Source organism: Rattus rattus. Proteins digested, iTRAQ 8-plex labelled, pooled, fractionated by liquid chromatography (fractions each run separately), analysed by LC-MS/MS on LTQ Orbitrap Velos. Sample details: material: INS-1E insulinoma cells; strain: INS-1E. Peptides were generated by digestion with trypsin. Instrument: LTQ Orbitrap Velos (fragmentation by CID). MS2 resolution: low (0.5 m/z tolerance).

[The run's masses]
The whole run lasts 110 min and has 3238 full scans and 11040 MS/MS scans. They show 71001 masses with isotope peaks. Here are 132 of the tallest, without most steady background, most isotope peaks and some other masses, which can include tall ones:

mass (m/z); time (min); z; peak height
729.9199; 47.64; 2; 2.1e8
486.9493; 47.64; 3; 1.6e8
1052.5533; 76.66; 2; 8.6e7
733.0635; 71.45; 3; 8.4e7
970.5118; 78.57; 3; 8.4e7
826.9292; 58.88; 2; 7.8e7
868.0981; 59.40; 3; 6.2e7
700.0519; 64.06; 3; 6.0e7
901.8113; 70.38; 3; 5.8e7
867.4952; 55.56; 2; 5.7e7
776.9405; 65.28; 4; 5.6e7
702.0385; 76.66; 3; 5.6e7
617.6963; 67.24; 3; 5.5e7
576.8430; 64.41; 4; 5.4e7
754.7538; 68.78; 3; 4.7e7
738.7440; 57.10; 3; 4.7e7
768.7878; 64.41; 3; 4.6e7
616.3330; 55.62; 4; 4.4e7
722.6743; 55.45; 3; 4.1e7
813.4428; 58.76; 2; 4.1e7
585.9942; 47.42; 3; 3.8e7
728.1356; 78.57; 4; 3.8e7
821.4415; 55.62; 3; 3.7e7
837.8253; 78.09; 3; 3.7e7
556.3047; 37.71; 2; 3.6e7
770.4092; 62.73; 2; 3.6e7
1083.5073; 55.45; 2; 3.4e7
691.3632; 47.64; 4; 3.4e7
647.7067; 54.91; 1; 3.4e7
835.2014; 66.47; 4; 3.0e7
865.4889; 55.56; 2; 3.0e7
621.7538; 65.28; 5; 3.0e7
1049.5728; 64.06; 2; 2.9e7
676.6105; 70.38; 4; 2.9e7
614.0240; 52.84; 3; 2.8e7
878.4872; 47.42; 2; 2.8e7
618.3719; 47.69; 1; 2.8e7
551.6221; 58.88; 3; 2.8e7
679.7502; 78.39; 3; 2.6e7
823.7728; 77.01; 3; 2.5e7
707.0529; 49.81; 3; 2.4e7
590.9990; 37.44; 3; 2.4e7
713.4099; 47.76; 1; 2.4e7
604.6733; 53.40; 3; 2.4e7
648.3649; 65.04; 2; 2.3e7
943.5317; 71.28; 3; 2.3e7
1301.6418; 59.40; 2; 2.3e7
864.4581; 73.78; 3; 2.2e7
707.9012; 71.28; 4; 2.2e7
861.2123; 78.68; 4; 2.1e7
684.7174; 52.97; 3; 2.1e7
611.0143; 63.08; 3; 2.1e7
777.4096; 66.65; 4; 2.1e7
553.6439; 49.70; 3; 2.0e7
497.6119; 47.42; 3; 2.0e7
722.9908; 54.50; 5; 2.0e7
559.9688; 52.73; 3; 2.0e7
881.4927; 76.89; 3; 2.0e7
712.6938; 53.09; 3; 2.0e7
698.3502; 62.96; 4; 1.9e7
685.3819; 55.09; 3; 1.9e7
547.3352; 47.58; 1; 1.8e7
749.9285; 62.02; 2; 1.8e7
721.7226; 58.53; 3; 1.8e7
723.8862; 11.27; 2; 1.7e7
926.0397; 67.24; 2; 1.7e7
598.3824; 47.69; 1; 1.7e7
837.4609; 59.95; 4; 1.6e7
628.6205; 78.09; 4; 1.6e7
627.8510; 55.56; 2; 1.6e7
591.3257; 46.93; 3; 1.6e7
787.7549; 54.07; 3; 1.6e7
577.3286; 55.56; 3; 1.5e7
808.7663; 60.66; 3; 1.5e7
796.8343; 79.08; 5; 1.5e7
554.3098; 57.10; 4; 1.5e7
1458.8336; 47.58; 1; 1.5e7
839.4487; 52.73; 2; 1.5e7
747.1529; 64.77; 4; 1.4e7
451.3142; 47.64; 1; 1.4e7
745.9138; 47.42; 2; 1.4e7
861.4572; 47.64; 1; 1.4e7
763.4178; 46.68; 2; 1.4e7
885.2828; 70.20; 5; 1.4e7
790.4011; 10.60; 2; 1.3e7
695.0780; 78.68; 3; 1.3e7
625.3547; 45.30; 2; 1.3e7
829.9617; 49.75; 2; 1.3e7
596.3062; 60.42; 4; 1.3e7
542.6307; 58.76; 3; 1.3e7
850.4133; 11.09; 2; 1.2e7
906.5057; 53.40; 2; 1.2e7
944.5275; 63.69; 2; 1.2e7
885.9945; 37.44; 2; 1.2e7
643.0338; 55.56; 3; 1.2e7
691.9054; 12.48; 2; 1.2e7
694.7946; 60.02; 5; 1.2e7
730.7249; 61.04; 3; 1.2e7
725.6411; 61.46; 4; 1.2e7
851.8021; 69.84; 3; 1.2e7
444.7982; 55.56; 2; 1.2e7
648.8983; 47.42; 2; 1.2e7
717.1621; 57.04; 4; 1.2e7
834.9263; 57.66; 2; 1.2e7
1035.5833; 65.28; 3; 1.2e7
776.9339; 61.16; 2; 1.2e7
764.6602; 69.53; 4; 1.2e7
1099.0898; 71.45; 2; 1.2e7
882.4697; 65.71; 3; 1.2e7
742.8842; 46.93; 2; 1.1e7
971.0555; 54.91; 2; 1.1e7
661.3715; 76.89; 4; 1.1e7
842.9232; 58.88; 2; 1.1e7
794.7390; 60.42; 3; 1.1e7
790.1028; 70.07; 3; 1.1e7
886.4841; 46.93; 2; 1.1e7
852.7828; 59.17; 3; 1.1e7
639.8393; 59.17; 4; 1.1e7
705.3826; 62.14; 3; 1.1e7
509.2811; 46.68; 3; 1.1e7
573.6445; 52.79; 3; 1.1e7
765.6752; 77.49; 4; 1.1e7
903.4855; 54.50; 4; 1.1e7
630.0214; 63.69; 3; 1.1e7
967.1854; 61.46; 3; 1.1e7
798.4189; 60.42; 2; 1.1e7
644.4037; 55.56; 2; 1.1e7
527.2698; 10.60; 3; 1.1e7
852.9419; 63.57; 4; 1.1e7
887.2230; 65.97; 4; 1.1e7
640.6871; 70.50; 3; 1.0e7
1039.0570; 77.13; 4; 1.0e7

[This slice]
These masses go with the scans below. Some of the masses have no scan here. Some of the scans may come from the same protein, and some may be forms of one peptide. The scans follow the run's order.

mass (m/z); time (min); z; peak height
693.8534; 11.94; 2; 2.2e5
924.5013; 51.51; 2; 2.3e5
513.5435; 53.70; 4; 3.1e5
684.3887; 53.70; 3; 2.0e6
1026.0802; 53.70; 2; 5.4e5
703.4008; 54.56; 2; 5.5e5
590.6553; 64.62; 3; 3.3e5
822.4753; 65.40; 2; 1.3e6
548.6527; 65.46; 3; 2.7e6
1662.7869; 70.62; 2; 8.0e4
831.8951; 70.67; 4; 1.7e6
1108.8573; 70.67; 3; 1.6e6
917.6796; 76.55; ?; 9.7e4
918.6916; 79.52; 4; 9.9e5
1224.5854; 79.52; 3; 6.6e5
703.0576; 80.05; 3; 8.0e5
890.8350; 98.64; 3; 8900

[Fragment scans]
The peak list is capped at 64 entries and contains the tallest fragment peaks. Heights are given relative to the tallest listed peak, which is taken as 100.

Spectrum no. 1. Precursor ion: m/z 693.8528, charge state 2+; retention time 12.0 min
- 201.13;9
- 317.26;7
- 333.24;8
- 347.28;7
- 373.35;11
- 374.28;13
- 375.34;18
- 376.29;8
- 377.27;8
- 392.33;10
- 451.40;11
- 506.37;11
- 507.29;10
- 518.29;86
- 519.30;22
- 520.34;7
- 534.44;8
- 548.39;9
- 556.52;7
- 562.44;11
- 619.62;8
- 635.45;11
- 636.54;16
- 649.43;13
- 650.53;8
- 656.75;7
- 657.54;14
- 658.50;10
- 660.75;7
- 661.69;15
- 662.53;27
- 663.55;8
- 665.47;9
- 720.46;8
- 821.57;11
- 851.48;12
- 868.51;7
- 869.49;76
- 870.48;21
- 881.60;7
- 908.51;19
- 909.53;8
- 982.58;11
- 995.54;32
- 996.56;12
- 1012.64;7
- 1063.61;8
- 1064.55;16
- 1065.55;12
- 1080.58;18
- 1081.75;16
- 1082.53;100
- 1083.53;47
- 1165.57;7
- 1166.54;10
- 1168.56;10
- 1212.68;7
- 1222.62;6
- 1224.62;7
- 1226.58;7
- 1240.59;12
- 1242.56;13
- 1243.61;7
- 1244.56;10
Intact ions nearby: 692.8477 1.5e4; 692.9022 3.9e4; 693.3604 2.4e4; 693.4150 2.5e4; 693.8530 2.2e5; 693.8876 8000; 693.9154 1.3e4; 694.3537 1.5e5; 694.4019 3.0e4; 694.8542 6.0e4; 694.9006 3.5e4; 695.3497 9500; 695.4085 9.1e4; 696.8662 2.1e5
Candidate sequences:
  (+304.21)-SSSTSDITER [high]
Marked peaks:
- 201.13;9 (?)
- 317.26;7 (y5^2)
- 333.24;8 (?)
- 347.28;7 (?)
- 373.35;11 (?)
- 374.28;13 (?)
- 375.34;18 (?)
- 376.29;8 (?)
- 377.27;8 (?)
- 392.33;10 (b1)
- 451.40;11 (a2)
- 506.37;11 (?)
- 507.29;10 (?)
- 518.29;86 (y4)
- 519.30;22 (y4 isotope)
- 520.34;7 (?)
- 534.44;8 (?)
- 548.39;9 (b3-H2O)
- 556.52;7 (?)
- 562.44;11 (?)
- 619.62;8 (?)
- 635.45;11 (?)
- 636.54;16 (?)
- 649.43;13 (b4-H2O)
- 650.53;8 (?)
- 656.75;7 (?)
- 657.54;14 (?)
- 658.50;10 (?)
- 660.75;7 (?)
- 661.69;15 (?)
- 662.53;27 (?)
- 663.55;8 (?)
- 665.47;9 (?)
- 720.46;8 (y6)
- 821.57;11 (y7)
- 851.48;12 (b6-H2O)
- 868.51;7 (?)
- 869.49;76 (b6)
- 870.48;21 (b6 isotope)
- 881.60;7 (?)
- 908.51;19 (y8)
- 909.53;8 (y8 isotope)
- 982.58;11 (b7)
- 995.54;32 (y9)
- 996.56;12 (y9 isotope)
- 1012.64;7 (?)
- 1063.61;8 (?)
- 1064.55;16 (?)
- 1065.55;12 (?)
- 1080.58;18 (?)
- 1081.75;16 (?)
- 1082.53;100 (?)
- 1083.53;47 (?)
- 1165.57;7 (?)
- 1166.54;10 (?)
- 1168.56;10 (?)
- 1212.68;7 (b9)
- 1222.62;6 (?)
- 1224.62;7 (?)
- 1226.58;7 (?)
- 1240.59;12 (?)
- 1242.56;13 (?)
- 1243.61;7 (?)
- 1244.56;10 (?)

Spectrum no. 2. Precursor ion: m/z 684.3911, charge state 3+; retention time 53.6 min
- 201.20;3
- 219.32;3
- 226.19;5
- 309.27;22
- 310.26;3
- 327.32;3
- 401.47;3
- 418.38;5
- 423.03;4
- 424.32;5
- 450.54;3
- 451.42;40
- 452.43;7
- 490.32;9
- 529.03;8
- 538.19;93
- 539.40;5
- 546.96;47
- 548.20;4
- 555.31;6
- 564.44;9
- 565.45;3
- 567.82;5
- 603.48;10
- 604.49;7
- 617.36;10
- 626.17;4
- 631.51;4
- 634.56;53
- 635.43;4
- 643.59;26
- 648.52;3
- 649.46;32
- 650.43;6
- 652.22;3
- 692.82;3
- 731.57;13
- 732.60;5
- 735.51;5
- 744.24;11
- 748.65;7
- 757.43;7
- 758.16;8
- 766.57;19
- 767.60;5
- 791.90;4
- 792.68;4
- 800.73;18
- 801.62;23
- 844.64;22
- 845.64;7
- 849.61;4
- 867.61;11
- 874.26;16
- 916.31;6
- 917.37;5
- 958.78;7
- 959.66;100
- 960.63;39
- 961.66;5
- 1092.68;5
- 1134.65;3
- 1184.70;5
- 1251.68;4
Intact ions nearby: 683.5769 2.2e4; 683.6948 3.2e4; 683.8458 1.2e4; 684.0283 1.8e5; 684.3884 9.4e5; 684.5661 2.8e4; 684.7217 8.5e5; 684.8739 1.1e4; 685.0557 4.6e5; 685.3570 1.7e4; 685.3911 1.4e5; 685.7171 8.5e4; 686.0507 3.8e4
Candidate sequences:
  (+304.21)-GQIQLDPQTVESK(+304.21) [high]
Marked peaks:
- 201.20;3 (?)
- 219.32;3 (?)
- 226.19;5 (?)
- 309.27;22 (?)
- 310.26;3 (?)
- 327.32;3 (?)
- 401.47;3 (?)
- 418.38;5 (?)
- 423.03;4 (?)
- 424.32;5 (?)
- 450.54;3 (?)
- 451.42;40 (y1)
- 452.43;7 (y1 isotope)
- 490.32;9 (b2)
- 529.03;8 (b7^2)
- 538.19;93 (?)
- 539.40;5 (?)
- 546.96;47 (y7^2)
- 548.20;4 (?)
- 555.31;6 (?)
- 564.44;9 (?)
- 565.45;3 (?)
- 567.82;5 (?)
- 603.48;10 (b3)
- 604.49;7 (?)
- 617.36;10 (?)
- 626.17;4 (?)
- 631.51;4 (?)
- 634.56;53 (b9-H2O^2)
- 635.43;4 (?)
- 643.59;26 (b9^2)
- 648.52;3 (?)
- 649.46;32 (y3-H2O)
- 650.43;6 (?)
- 652.22;3 (?)
- 692.82;3 (?)
- 731.57;13 (b4)
- 732.60;5 (b4 isotope)
- 735.51;5 (?)
- 744.24;11 (?)
- 748.65;7 (?)
- 757.43;7 (?)
- 758.16;8 (?)
- 766.57;19 (y4)
- 767.60;5 (y4 isotope)
- 791.90;4 (?)
- 792.68;4 (?)
- 800.73;18 (?)
- 801.62;23 (?)
- 844.64;22 (b5)
- 845.64;7 (?)
- 849.61;4 (y5-H2O)
- 867.61;11 (y5)
- 874.26;16 (?)
- 916.31;6 (?)
- 917.37;5 (?)
- 958.78;7 (?)
- 959.66;100 (b6)
- 960.63;39 (b6 isotope)
- 961.66;5 (?)
- 1092.68;5 (y7)
- 1134.65;3 (?)
- 1184.70;5 (b8)
- 1251.68;4 (?)

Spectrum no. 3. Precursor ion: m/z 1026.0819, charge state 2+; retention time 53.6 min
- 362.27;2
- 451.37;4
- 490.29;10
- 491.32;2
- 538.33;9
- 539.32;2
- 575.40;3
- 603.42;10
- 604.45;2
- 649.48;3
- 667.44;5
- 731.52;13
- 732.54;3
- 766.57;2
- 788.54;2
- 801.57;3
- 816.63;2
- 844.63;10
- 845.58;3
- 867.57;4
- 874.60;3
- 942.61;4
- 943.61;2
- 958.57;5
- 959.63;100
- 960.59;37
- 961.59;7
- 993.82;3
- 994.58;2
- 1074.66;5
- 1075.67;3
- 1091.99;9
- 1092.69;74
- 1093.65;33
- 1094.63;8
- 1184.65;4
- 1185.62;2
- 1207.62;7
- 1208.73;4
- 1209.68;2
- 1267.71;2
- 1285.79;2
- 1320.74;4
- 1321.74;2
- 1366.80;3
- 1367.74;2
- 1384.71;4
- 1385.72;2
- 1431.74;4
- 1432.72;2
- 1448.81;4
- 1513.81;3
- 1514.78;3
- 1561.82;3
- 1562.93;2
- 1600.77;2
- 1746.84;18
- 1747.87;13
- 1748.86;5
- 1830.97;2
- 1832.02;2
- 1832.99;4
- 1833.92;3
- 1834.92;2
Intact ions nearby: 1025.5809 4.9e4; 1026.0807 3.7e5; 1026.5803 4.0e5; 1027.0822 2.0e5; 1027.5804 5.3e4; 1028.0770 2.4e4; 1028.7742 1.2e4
The same neutral mass as scan 2, at another charge and at about the same time. Recurring here: that scan's b4, b5, b6, b8, y1, y4, y5 and y7.
Candidate sequences:
  (+304.21)-GQIQLDPQTVESK(+304.21) [high]
Marked peaks:
- 362.27;2 (b1)
- 451.37;4 (y1)
- 490.29;10 (b2)
- 491.32;2 (b2 isotope)
- 538.33;9 (y2)
- 539.32;2 (y2 isotope)
- 575.40;3 (a3)
- 603.42;10 (b3)
- 604.45;2 (b3 isotope)
- 649.48;3 (y3-H2O)
- 667.44;5 (y3)
- 731.52;13 (b4)
- 732.54;3 (b4 isotope)
- 766.57;2 (y4)
- 788.54;2 (?)
- 801.57;3 (?)
- 816.63;2 (?)
- 844.63;10 (b5)
- 845.58;3 (?)
- 867.57;4 (y5)
- 874.60;3 (?)
- 942.61;4 (b6-NH3)
- 943.61;2 (b6-NH3 isotope)
- 958.57;5 (?)
- 959.63;100 (b6)
- 960.59;37 (b6 isotope)
- 961.59;7 (?)
- 993.82;3 (?)
- 994.58;2 (?)
- 1074.66;5 (y7-H2O)
- 1075.67;3 (?)
- 1091.99;9 (?)
- 1092.69;74 (y7)
- 1093.65;33 (y7 isotope)
- 1094.63;8 (?)
- 1184.65;4 (b8)
- 1185.62;2 (b8 isotope)
- 1207.62;7 (y8)
- 1208.73;4 (y8 isotope)
- 1209.68;2 (?)
- 1267.71;2 (b9-H2O)
- 1285.79;2 (b9)
- 1320.74;4 (y9)
- 1321.74;2 (y9 isotope)
- 1366.80;3 (b10-H2O)
- 1367.74;2 (?)
- 1384.71;4 (b10)
- 1385.72;2 (b10 isotope)
- 1431.74;4 (y10-NH3)
- 1432.72;2 (y10-NH3 isotope)
- 1448.81;4 (y10)
- 1513.81;3 (b11)
- 1514.78;3 (b11 isotope)
- 1561.82;3 (y11)
- 1562.93;2 (y11 isotope)
- 1600.77;2 (?)
- 1746.84;18 (?)
- 1747.87;13 (?)
- 1748.86;5 (?)
- 1830.97;2 (?)
- 1832.02;2 (?)
- 1832.99;4 (?)
- 1833.92;3 (?)
- 1834.92;2 (?)

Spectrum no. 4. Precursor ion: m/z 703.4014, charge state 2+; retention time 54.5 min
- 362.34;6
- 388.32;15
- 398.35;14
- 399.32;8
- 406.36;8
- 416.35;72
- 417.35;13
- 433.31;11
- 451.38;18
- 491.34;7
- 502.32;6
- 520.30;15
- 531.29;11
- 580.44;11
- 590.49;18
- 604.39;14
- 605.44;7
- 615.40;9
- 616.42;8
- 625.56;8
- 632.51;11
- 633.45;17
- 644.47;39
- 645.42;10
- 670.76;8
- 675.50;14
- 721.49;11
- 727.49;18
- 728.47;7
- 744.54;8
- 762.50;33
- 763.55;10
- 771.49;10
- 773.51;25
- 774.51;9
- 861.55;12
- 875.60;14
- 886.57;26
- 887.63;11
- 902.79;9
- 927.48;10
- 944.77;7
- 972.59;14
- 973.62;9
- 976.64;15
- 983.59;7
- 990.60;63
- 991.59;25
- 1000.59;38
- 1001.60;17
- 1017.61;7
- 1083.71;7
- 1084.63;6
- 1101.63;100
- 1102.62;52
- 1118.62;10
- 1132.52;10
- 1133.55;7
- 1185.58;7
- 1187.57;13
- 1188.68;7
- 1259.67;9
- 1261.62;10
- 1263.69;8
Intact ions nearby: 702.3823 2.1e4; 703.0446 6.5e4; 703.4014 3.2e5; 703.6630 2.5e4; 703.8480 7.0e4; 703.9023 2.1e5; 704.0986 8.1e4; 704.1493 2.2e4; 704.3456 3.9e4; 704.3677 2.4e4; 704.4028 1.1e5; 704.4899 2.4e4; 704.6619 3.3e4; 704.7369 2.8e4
Candidate sequences:
  (+304.21)-TNLEIDQLR [high]
Marked peaks:
- 362.34;6 (?)
- 388.32;15 (?)
- 398.35;14 (y3-H2O)
- 399.32;8 (?)
- 406.36;8 (b1)
- 416.35;72 (y3)
- 417.35;13 (y3 isotope)
- 433.31;11 (?)
- 451.38;18 (?)
- 491.34;7 (?)
- 502.32;6 (b2-H2O)
- 520.30;15 (b2)
- 531.29;11 (y4)
- 580.44;11 (?)
- 590.49;18 (?)
- 604.39;14 (?)
- 605.44;7 (?)
- 615.40;9 (b3-H2O)
- 616.42;8 (?)
- 625.56;8 (?)
- 632.51;11 (?)
- 633.45;17 (b3)
- 644.47;39 (y5)
- 645.42;10 (y5 isotope)
- 670.76;8 (?)
- 675.50;14 (?)
- 721.49;11 (?)
- 727.49;18 (?)
- 728.47;7 (?)
- 744.54;8 (b4-H2O)
- 762.50;33 (b4)
- 763.55;10 (b4 isotope)
- 771.49;10 (?)
- 773.51;25 (y6)
- 774.51;9 (y6 isotope)
- 861.55;12 (?)
- 875.60;14 (b5)
- 886.57;26 (y7)
- 887.63;11 (y7 isotope)
- 902.79;9 (?)
- 927.48;10 (?)
- 944.77;7 (?)
- 972.59;14 (b6-H2O)
- 973.62;9 (?)
- 976.64;15 (?)
- 983.59;7 (y8-NH3)
- 990.60;63 (b6)
- 991.59;25 (b6 isotope)
- 1000.59;38 (y8)
- 1001.60;17 (y8 isotope)
- 1017.61;7 (?)
- 1083.71;7 (?)
- 1084.63;6 (?)
- 1101.63;100 (b7-NH3)
- 1102.62;52 (b7-NH3 isotope)
- 1118.62;10 (b7)
- 1132.52;10 (?)
- 1133.55;7 (?)
- 1185.58;7 (?)
- 1187.57;13 (?)
- 1188.68;7 (?)
- 1259.67;9 (?)
- 1261.62;10 (?)
- 1263.69;8 (?)

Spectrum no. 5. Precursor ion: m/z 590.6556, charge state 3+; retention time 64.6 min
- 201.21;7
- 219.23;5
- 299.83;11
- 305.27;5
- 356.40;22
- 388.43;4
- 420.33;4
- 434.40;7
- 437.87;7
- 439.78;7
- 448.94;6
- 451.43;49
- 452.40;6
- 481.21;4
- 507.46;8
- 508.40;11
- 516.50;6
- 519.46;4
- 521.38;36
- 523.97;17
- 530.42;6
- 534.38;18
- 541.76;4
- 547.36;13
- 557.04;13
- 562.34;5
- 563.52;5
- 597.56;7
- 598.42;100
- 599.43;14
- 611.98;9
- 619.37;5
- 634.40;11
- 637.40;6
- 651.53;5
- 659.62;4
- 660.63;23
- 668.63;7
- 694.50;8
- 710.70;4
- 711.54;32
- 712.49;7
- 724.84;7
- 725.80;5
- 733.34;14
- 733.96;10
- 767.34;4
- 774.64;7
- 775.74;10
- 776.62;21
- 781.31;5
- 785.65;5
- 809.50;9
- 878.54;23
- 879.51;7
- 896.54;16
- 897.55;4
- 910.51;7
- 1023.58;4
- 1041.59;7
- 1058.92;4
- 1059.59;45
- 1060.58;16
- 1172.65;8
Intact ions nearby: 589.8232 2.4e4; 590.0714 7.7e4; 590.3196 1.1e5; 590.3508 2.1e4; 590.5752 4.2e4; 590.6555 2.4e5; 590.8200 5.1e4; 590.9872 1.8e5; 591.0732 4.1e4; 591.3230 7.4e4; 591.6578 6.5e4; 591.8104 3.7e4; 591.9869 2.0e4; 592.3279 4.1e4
Candidate sequences:
  (+304.21)-EIFDSYIM(+15.99)K(+304.21) [high]
Marked peaks:
- 201.21;7 (?)
- 219.23;5 (?)
- 299.83;11 (y2^2)
- 305.27;5 (?)
- 356.40;22 (y3^2)
- 388.43;4 (?)
- 420.33;4 (?)
- 434.40;7 (?)
- 437.87;7 (y4^2)
- 439.78;7 (b5-H2O^2)
- 448.94;6 (b5^2)
- 451.43;49 (y1)
- 452.40;6 (y1 isotope)
- 481.21;4 (?)
- 507.46;8 (?)
- 508.40;11 (?)
- 516.50;6 (?)
- 519.46;4 (a2)
- 521.38;36 (b6-H2O^2)
- 523.97;17 (?)
- 530.42;6 (?)
- 534.38;18 (?)
- 541.76;4 (?)
- 547.36;13 (b2)
- 557.04;13 (?)
- 562.34;5 (?)
- 563.52;5 (?)
- 597.56;7 (?)
- 598.42;100 (y2)
- 599.43;14 (y2 isotope)
- 611.98;9 (?)
- 619.37;5 (?)
- 634.40;11 (?)
- 637.40;6 (?)
- 651.53;5 (?)
- 659.62;4 (?)
- 660.63;23 (b8^2)
- 668.63;7 (?)
- 694.50;8 (?)
- 710.70;4 (?)
- 711.54;32 (y3)
- 712.49;7 (y3 isotope)
- 724.84;7 (?)
- 725.80;5 (?)
- 733.34;14 (?)
- 733.96;10 (?)
- 767.34;4 (?)
- 774.64;7 (?)
- 775.74;10 (?)
- 776.62;21 (?)
- 781.31;5 (?)
- 785.65;5 (?)
- 809.50;9 (b4)
- 878.54;23 (b5-H2O)
- 879.51;7 (b5-H2O isotope)
- 896.54;16 (b5)
- 897.55;4 (b5 isotope)
- 910.51;7 (?)
- 1023.58;4 (?)
- 1041.59;7 (b6-H2O)
- 1058.92;4 (?)
- 1059.59;45 (b6)
- 1060.58;16 (b6 isotope)
- 1172.65;8 (b7)

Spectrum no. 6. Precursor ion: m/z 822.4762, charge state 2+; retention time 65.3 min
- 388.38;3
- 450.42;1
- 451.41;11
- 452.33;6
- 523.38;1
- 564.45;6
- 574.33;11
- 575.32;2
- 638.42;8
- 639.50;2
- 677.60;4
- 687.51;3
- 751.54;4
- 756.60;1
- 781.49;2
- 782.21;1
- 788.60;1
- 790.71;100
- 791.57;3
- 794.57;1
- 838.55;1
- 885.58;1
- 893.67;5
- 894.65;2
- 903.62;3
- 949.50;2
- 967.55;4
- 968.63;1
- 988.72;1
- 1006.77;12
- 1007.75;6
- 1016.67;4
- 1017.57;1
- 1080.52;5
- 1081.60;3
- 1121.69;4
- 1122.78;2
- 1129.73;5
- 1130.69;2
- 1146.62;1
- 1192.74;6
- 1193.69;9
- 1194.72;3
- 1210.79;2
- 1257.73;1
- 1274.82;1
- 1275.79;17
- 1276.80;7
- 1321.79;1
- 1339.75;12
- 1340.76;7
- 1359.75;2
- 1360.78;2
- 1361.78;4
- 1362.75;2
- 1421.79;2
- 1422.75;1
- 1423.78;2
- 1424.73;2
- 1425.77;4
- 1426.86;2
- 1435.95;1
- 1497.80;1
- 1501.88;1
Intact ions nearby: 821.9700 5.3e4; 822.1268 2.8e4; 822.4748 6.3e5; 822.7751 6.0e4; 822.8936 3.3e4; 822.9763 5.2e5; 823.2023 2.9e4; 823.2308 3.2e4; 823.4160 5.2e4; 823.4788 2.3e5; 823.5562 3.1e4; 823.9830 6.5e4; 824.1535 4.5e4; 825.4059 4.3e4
Candidate sequences:
  (+304.21)-M(+15.99)ADLSELLK(+304.21) [high]
Marked peaks:
- 388.38;3 (?)
- 450.42;1 (?)
- 451.41;11 (y1)
- 452.33;6 (b1)
- 523.38;1 (?)
- 564.45;6 (y2)
- 574.33;11 (?)
- 575.32;2 (?)
- 638.42;8 (b3)
- 639.50;2 (b3 isotope)
- 677.60;4 (y3)
- 687.51;3 (?)
- 751.54;4 (b4)
- 756.60;1 (?)
- 781.49;2 (?)
- 782.21;1 (?)
- 788.60;1 (?)
- 790.71;100 (?)
- 791.57;3 (?)
- 794.57;1 (?)
- 838.55;1 (b5)
- 885.58;1 (?)
- 893.67;5 (y5)
- 894.65;2 (y5 isotope)
- 903.62;3 (?)
- 949.50;2 (?)
- 967.55;4 (b6)
- 968.63;1 (b6 isotope)
- 988.72;1 (?)
- 1006.77;12 (y6)
- 1007.75;6 (y6 isotope)
- 1016.67;4 (?)
- 1017.57;1 (?)
- 1080.52;5 (b7)
- 1081.60;3 (b7 isotope)
- 1121.69;4 (y7)
- 1122.78;2 (y7 isotope)
- 1129.73;5 (?)
- 1130.69;2 (?)
- 1146.62;1 (?)
- 1192.74;6 (y8)
- 1193.69;9 (b8)
- 1194.72;3 (b8 isotope)
- 1210.79;2 (?)
- 1257.73;1 (?)
- 1274.82;1 (?)
- 1275.79;17 (?)
- 1276.80;7 (?)
- 1321.79;1 (?)
- 1339.75;12 (?)
- 1340.76;7 (?)
- 1359.75;2 (?)
- 1360.78;2 (?)
- 1361.78;4 (?)
- 1362.75;2 (?)
- 1421.79;2 (?)
- 1422.75;1 (?)
- 1423.78;2 (?)
- 1424.73;2 (?)
- 1425.77;4 (?)
- 1426.86;2 (?)
- 1435.95;1 (?)
- 1497.80;1 (?)
- 1501.88;1 (?)

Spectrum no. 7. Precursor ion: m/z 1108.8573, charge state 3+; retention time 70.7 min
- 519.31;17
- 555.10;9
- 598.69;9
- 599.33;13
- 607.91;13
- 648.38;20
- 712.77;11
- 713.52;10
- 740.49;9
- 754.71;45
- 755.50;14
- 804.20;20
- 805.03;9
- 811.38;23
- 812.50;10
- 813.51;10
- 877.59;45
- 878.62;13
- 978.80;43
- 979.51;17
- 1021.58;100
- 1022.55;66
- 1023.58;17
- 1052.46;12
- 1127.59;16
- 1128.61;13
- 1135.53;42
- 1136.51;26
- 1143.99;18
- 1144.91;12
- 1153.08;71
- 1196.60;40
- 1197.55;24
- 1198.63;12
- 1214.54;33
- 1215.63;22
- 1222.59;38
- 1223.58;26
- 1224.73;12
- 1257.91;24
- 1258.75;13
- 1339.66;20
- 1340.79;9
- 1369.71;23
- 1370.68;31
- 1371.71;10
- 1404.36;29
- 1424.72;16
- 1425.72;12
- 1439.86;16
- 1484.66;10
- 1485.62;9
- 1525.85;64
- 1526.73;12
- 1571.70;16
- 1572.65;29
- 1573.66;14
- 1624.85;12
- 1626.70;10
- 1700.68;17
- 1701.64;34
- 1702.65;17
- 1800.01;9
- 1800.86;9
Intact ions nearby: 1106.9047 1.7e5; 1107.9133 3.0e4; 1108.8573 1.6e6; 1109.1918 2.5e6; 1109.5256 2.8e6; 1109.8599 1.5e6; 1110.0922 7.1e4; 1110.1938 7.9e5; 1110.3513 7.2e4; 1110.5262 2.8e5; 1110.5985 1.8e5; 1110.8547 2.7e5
Candidate sequences:
  (+304.21)-GFSGSHSYSPITVESDFSNPLYEAGDTR [high]
Marked peaks:
- 519.31;17 (y5)
- 555.10;9 (?)
- 598.69;9 (?)
- 599.33;13 (?)
- 607.91;13 (b9^2)
- 648.38;20 (y6)
- 712.77;11 (?)
- 713.52;10 (?)
- 740.49;9 (b5)
- 754.71;45 (?)
- 755.50;14 (?)
- 804.20;20 (?)
- 805.03;9 (?)
- 811.38;23 (y7)
- 812.50;10 (y7 isotope)
- 813.51;10 (?)
- 877.59;45 (b14^2 or b6)
- 878.62;13 (?)
- 978.80;43 (b16^2)
- 979.51;17 (?)
- 1021.58;100 (y9)
- 1022.55;66 (y9 isotope)
- 1023.58;17 (?)
- 1052.46;12 (b17^2)
- 1127.59;16 (b8)
- 1128.61;13 (b8 isotope)
- 1135.53;42 (y10)
- 1136.51;26 (y10 isotope)
- 1143.99;18 (?)
- 1144.91;12 (?)
- 1153.08;71 (?)
- 1196.60;40 (b9-H2O)
- 1197.55;24 (b9-H2O isotope)
- 1198.63;12 (?)
- 1214.54;33 (b9)
- 1215.63;22 (b9 isotope)
- 1222.59;38 (y11)
- 1223.58;26 (y11 isotope)
- 1224.73;12 (?)
- 1257.91;24 (b21^2)
- 1258.75;13 (?)
- 1339.66;20 (?)
- 1340.79;9 (?)
- 1369.71;23 (y12)
- 1370.68;31 (?)
- 1371.71;10 (?)
- 1404.36;29 (?)
- 1424.72;16 (b11)
- 1425.72;12 (b11 isotope)
- 1439.86;16 (?)
- 1484.66;10 (y13)
- 1485.62;9 (y13 isotope)
- 1525.85;64 (b12)
- 1526.73;12 (b12 isotope)
- 1571.70;16 (y14)
- 1572.65;29 (?)
- 1573.66;14 (?)
- 1624.85;12 (b13)
- 1626.70;10 (?)
- 1700.68;17 (y15)
- 1701.64;34 (?)
- 1702.65;17 (?)
- 1800.01;9 (y16)
- 1800.86;9 (y16 isotope)

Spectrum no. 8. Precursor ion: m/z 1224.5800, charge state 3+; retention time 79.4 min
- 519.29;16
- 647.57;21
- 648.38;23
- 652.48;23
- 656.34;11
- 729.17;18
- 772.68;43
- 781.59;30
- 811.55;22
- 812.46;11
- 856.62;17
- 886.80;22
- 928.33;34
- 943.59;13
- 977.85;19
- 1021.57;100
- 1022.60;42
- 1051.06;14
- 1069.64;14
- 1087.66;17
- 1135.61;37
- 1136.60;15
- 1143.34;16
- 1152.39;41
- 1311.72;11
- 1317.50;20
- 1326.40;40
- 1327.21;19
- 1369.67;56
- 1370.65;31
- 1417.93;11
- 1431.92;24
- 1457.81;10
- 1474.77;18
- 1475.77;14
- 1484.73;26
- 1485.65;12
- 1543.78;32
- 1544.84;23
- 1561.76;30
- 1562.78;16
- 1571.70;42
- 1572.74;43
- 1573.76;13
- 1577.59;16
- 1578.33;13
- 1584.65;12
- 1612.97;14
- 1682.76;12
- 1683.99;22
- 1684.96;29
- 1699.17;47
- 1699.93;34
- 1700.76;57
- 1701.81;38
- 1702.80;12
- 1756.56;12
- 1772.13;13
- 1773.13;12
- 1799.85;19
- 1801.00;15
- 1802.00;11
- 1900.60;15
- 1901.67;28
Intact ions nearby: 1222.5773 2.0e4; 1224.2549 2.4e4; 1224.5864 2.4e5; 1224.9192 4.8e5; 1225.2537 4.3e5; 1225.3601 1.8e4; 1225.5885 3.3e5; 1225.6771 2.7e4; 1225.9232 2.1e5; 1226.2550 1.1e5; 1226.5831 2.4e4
Against scan 7, the neutral mass is about 347.17 Da heavier. Shared peaks include scan 7's y7, y9, y10, y12, y13, y14, y15 and y16. Shifted by that mass, divided by the ion's charge: scan 7's b5 to 1087.66 (b8 here), b8 to 1474.77 (b11 here), b9 to 1561.76 (b12 here), b9^2 to 781.59 (b12^2 here), b16^2 to 1152.39 (b19^2 here).
Candidate sequences:
  (+304.21)-SLFGFSGSHSYSPITVESDFSNPLYEAGDTR [high]
Marked peaks:
- 519.29;16 (y5)
- 647.57;21 (?)
- 648.38;23 (y6)
- 652.48;23 (b3)
- 656.34;11 (b10^2)
- 729.17;18 (?)
- 772.68;43 (?)
- 781.59;30 (b12^2)
- 811.55;22 (y7)
- 812.46;11 (y7 isotope)
- 856.62;17 (b5)
- 886.80;22 (b14^2)
- 928.33;34 (?)
- 943.59;13 (b6)
- 977.85;19 (?)
- 1021.57;100 (y9)
- 1022.60;42 (y9 isotope)
- 1051.06;14 (b17^2)
- 1069.64;14 (b8-H2O)
- 1087.66;17 (b8)
- 1135.61;37 (y10)
- 1136.60;15 (y10 isotope)
- 1143.34;16 (b19-H2O^2)
- 1152.39;41 (b19^2)
- 1311.72;11 (b10)
- 1317.50;20 (?)
- 1326.40;40 (b22^2)
- 1327.21;19 (?)
- 1369.67;56 (y12)
- 1370.65;31 (y12 isotope)
- 1417.93;11 (?)
- 1431.92;24 (?)
- 1457.81;10 (?)
- 1474.77;18 (b11)
- 1475.77;14 (b11 isotope)
- 1484.73;26 (y13)
- 1485.65;12 (y13 isotope)
- 1543.78;32 (b12-H2O)
- 1544.84;23 (b12-H2O isotope)
- 1561.76;30 (b12)
- 1562.78;16 (b12 isotope)
- 1571.70;42 (y14)
- 1572.74;43 (y14 isotope)
- 1573.76;13 (?)
- 1577.59;16 (b26^2)
- 1578.33;13 (?)
- 1584.65;12 (y29^2)
- 1612.97;14 (b27^2)
- 1682.76;12 (y15-H2O)
- 1683.99;22 (?)
- 1684.96;29 (?)
- 1699.17;47 (b29^2)
- 1699.93;34 (?)
- 1700.76;57 (y15)
- 1701.81;38 (y15 isotope)
- 1702.80;12 (?)
- 1756.56;12 (?)
- 1772.13;13 (?)
- 1773.13;12 (?)
- 1799.85;19 (y16)
- 1801.00;15 (y16 isotope)
- 1802.00;11 (?)
- 1900.60;15 (?)
- 1901.67;28 (?)

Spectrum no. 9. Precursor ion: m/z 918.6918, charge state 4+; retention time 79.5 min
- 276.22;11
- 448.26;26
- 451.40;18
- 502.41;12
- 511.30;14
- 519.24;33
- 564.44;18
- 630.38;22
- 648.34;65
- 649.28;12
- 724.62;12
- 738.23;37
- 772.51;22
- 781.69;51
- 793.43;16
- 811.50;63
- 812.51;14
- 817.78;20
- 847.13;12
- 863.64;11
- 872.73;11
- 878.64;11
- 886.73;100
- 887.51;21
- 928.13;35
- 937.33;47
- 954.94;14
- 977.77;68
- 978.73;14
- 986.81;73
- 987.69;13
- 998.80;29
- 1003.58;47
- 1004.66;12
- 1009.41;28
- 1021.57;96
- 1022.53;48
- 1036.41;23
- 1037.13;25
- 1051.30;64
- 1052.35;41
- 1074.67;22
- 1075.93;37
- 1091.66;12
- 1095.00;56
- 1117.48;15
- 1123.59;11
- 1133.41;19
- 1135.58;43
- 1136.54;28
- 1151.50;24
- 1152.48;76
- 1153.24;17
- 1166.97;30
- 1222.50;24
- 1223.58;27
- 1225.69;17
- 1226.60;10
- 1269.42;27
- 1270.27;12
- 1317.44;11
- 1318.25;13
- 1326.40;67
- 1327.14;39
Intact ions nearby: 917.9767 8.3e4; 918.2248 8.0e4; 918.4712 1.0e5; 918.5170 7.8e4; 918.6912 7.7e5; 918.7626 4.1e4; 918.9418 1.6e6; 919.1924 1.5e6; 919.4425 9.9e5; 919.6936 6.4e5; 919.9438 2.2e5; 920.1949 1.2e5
The same neutral mass as scan 8, at another charge and at about the same time. Recurring here: scan 8's b17^2, b19^2, b22^2, y5, y6, y7, y9 and y10.
Candidate sequences:
  (+304.21)-SLFGFSGSHSYSPITVESDFSNPLYEAGDTR [high]
Marked peaks:
- 276.22;11 (y2)
- 448.26;26 (y4)
- 451.40;18 (?)
- 502.41;12 (?)
- 511.30;14 (y9^2)
- 519.24;33 (y5)
- 564.44;18 (?)
- 630.38;22 (y6-H2O)
- 648.34;65 (y6)
- 649.28;12 (y6 isotope)
- 724.62;12 (?)
- 738.23;37 (b11^2)
- 772.51;22 (?)
- 781.69;51 (b12^2)
- 793.43;16 (y7-H2O)
- 811.50;63 (y7)
- 812.51;14 (y7 isotope)
- 817.78;20 (?)
- 847.13;12 (?)
- 863.64;11 (?)
- 872.73;11 (?)
- 878.64;11 (?)
- 886.73;100 (b14^2)
- 887.51;21 (?)
- 928.13;35 (b15-H2O^2)
- 937.33;47 (b15^2)
- 954.94;14 (?)
- 977.77;68 (b16-H2O^2)
- 978.73;14 (?)
- 986.81;73 (b16^2)
- 987.69;13 (?)
- 998.80;29 (?)
- 1003.58;47 (?)
- 1004.66;12 (?)
- 1009.41;28 (?)
- 1021.57;96 (y9)
- 1022.53;48 (y9 isotope)
- 1036.41;23 (?)
- 1037.13;25 (?)
- 1051.30;64 (b17^2)
- 1052.35;41 (?)
- 1074.67;22 (?)
- 1075.93;37 (?)
- 1091.66;12 (?)
- 1095.00;56 (b18^2)
- 1117.48;15 (?)
- 1123.59;11 (?)
- 1133.41;19 (?)
- 1135.58;43 (y10)
- 1136.54;28 (y10 isotope)
- 1151.50;24 (?)
- 1152.48;76 (b19^2)
- 1153.24;17 (?)
- 1166.97;30 (?)
- 1222.50;24 (y11)
- 1223.58;27 (?)
- 1225.69;17 (b20^2)
- 1226.60;10 (?)
- 1269.42;27 (b21^2)
- 1270.27;12 (?)
- 1317.44;11 (?)
- 1318.25;13 (?)
- 1326.40;67 (b22^2)
- 1327.14;39 (?)

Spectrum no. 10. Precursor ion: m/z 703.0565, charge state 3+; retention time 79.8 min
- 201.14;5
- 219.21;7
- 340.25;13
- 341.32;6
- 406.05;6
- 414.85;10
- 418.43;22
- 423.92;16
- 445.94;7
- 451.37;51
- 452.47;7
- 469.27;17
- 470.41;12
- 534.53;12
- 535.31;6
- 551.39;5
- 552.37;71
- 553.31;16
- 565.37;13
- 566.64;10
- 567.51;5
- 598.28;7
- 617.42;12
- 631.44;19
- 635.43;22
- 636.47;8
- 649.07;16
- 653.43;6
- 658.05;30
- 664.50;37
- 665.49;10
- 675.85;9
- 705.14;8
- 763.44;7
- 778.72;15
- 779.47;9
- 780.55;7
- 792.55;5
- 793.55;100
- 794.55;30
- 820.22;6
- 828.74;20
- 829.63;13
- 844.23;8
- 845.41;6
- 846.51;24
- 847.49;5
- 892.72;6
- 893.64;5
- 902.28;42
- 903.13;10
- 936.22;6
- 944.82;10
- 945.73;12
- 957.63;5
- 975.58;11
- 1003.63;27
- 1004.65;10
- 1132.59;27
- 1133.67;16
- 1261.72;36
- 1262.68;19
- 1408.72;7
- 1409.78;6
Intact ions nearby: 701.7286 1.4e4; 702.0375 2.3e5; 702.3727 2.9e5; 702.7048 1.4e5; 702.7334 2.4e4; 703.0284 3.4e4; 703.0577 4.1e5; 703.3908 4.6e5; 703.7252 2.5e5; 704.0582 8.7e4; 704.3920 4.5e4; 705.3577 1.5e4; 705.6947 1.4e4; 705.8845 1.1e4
Candidate sequences:
  (+304.21)-LFVEPLEEFM(+15.99)TK(+304.21) [high]
Marked peaks:
- 201.14;5 (?)
- 219.21;7 (?)
- 340.25;13 (?)
- 341.32;6 (?)
- 406.05;6 (?)
- 414.85;10 (?)
- 418.43;22 (b1)
- 423.92;16 (y4^2)
- 445.94;7 (b5^2)
- 451.37;51 (y1)
- 452.47;7 (y1 isotope)
- 469.27;17 (?)
- 470.41;12 (?)
- 534.53;12 (?)
- 535.31;6 (?)
- 551.39;5 (?)
- 552.37;71 (y2)
- 553.31;16 (y2 isotope)
- 565.37;13 (b2)
- 566.64;10 (?)
- 567.51;5 (?)
- 598.28;7 (?)
- 617.42;12 (?)
- 631.44;19 (b8^2)
- 635.43;22 (?)
- 636.47;8 (?)
- 649.07;16 (y8-H2O^2)
- 653.43;6 (?)
- 658.05;30 (y8^2)
- 664.50;37 (b3)
- 665.49;10 (b3 isotope)
- 675.85;9 (?)
- 705.14;8 (b9^2)
- 763.44;7 (?)
- 778.72;15 (b10^2)
- 779.47;9 (?)
- 780.55;7 (?)
- 792.55;5 (?)
- 793.55;100 (b4)
- 794.55;30 (b4 isotope)
- 820.22;6 (?)
- 828.74;20 (?)
- 829.63;13 (?)
- 844.23;8 (?)
- 845.41;6 (?)
- 846.51;24 (y4)
- 847.49;5 (y4 isotope)
- 892.72;6 (?)
- 893.64;5 (?)
- 902.28;42 (?)
- 903.13;10 (?)
- 936.22;6 (?)
- 944.82;10 (?)
- 945.73;12 (?)
- 957.63;5 (y5-H2O)
- 975.58;11 (y5)
- 1003.63;27 (b6)
- 1004.65;10 (b6 isotope)
- 1132.59;27 (b7)
- 1133.67;16 (b7 isotope)
- 1261.72;36 (b8)
- 1262.68;19 (b8 isotope)
- 1408.72;7 (b9)
- 1409.78;6 (b9 isotope)

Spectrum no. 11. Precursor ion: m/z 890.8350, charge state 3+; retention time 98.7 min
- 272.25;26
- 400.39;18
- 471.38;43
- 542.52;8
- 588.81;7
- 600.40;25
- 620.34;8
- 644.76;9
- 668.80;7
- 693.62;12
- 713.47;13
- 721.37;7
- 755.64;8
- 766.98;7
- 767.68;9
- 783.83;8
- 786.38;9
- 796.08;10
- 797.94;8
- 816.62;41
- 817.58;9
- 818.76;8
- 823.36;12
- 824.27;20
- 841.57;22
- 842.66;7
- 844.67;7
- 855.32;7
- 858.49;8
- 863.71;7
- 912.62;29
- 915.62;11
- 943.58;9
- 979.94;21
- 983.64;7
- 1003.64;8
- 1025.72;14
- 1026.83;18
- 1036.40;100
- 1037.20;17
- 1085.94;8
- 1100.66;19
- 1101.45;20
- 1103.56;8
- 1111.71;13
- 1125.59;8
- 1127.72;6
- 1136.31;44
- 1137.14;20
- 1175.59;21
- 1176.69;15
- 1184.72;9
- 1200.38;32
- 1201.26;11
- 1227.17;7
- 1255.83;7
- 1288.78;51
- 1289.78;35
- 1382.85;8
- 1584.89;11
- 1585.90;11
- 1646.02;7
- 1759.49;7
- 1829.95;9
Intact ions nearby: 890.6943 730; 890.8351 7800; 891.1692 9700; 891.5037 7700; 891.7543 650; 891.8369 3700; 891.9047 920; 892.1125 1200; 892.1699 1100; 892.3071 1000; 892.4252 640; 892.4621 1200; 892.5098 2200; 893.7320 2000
Candidate sequences:
  (+304.21)-VGAGNLPDFLPFLLAQIEAQPR [high]
Marked peaks:
- 272.25;26 (y2)
- 400.39;18 (y3)
- 471.38;43 (y4)
- 542.52;8 (?)
- 588.81;7 (?)
- 600.40;25 (y5)
- 620.34;8 (?)
- 644.76;9 (?)
- 668.80;7 (?)
- 693.62;12 (b11^2)
- 713.47;13 (y6)
- 721.37;7 (?)
- 755.64;8 (?)
- 766.98;7 (b12^2)
- 767.68;9 (?)
- 783.83;8 (?)
- 786.38;9 (?)
- 796.08;10 (?)
- 797.94;8 (?)
- 816.62;41 (b6)
- 817.58;9 (b6 isotope)
- 818.76;8 (?)
- 823.36;12 (?)
- 824.27;20 (?)
- 841.57;22 (y7)
- 842.66;7 (y7 isotope)
- 844.67;7 (?)
- 855.32;7 (?)
- 858.49;8 (?)
- 863.71;7 (?)
- 912.62;29 (y8)
- 915.62;11 (b15^2)
- 943.58;9 (?)
- 979.94;21 (b16^2)
- 983.64;7 (?)
- 1003.64;8 (?)
- 1025.72;14 (y9)
- 1026.83;18 (?)
- 1036.40;100 (b17^2)
- 1037.20;17 (?)
- 1085.94;8 (?)
- 1100.66;19 (b18^2)
- 1101.45;20 (?)
- 1103.56;8 (?)
- 1111.71;13 (?)
- 1125.59;8 (?)
- 1127.72;6 (?)
- 1136.31;44 (b19^2)
- 1137.14;20 (?)
- 1175.59;21 (b9)
- 1176.69;15 (b9 isotope)
- 1184.72;9 (?)
- 1200.38;32 (b20^2)
- 1201.26;11 (?)
- 1227.17;7 (?)
- 1255.83;7 (?)
- 1288.78;51 (b10)
- 1289.78;35 (b10 isotope)
- 1382.85;8 (y12)
- 1584.89;11 (?)
- 1585.90;11 (?)
- 1646.02;7 (b13)
- 1759.49;7 (?)
- 1829.95;9 (?)

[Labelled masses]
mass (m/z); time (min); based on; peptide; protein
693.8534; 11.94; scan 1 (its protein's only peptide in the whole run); (+304.21)-SSSTSDITER; Ralgapa2 (rests on one peptide)
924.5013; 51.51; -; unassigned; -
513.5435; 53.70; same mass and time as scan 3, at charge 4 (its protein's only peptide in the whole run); (+304.21)-GQIQLDPQTVESK(+304.21); Abr (rests on one peptide)
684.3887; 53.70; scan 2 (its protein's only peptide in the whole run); (+304.21)-GQIQLDPQTVESK(+304.21); Abr (rests on one peptide)
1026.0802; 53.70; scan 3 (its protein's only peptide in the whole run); (+304.21)-GQIQLDPQTVESK(+304.21); Abr (rests on one peptide)
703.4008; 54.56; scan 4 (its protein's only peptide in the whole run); (+304.21)-TNLEIDQLR; Pibf1 (rests on one peptide)
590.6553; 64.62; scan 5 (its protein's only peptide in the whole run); (+304.21)-EIFDSYIM(+15.99)K(+304.21); Grk2 (rests on one peptide)
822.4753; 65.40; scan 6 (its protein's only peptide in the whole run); (+304.21)-M(+15.99)ADLSELLK(+304.21); Hmox2 (rests on one peptide)
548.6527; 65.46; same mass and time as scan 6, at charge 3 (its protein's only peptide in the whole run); (+304.21)-M(+15.99)ADLSELLK(+304.21); Hmox2 (rests on one peptide)
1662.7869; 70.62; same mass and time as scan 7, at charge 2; (+304.21)-GFSGSHSYSPITVESDFSNPLYEAGDTR; Sez6l2
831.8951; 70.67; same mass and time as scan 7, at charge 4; (+304.21)-GFSGSHSYSPITVESDFSNPLYEAGDTR; Sez6l2
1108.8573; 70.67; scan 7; (+304.21)-GFSGSHSYSPITVESDFSNPLYEAGDTR; Sez6l2
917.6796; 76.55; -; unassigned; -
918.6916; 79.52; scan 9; (+304.21)-SLFGFSGSHSYSPITVESDFSNPLYEAGDTR; Sez6l2
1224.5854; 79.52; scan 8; (+304.21)-SLFGFSGSHSYSPITVESDFSNPLYEAGDTR; Sez6l2
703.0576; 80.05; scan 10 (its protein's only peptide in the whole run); (+304.21)-LFVEPLEEFM(+15.99)TK(+304.21); Cog3 (rests on one peptide)
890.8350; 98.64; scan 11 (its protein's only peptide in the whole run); (+304.21)-VGAGNLPDFLPFLLAQIEAQPR; Cand2 (rests on one peptide)

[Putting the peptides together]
- Scans 7, 8 and 9: 2 peptides of Seizure 6-like protein 2 (Sez6l2, A6I9J3, Rattus norvegicus). These scans cover residues 887-917 of its 923 residues.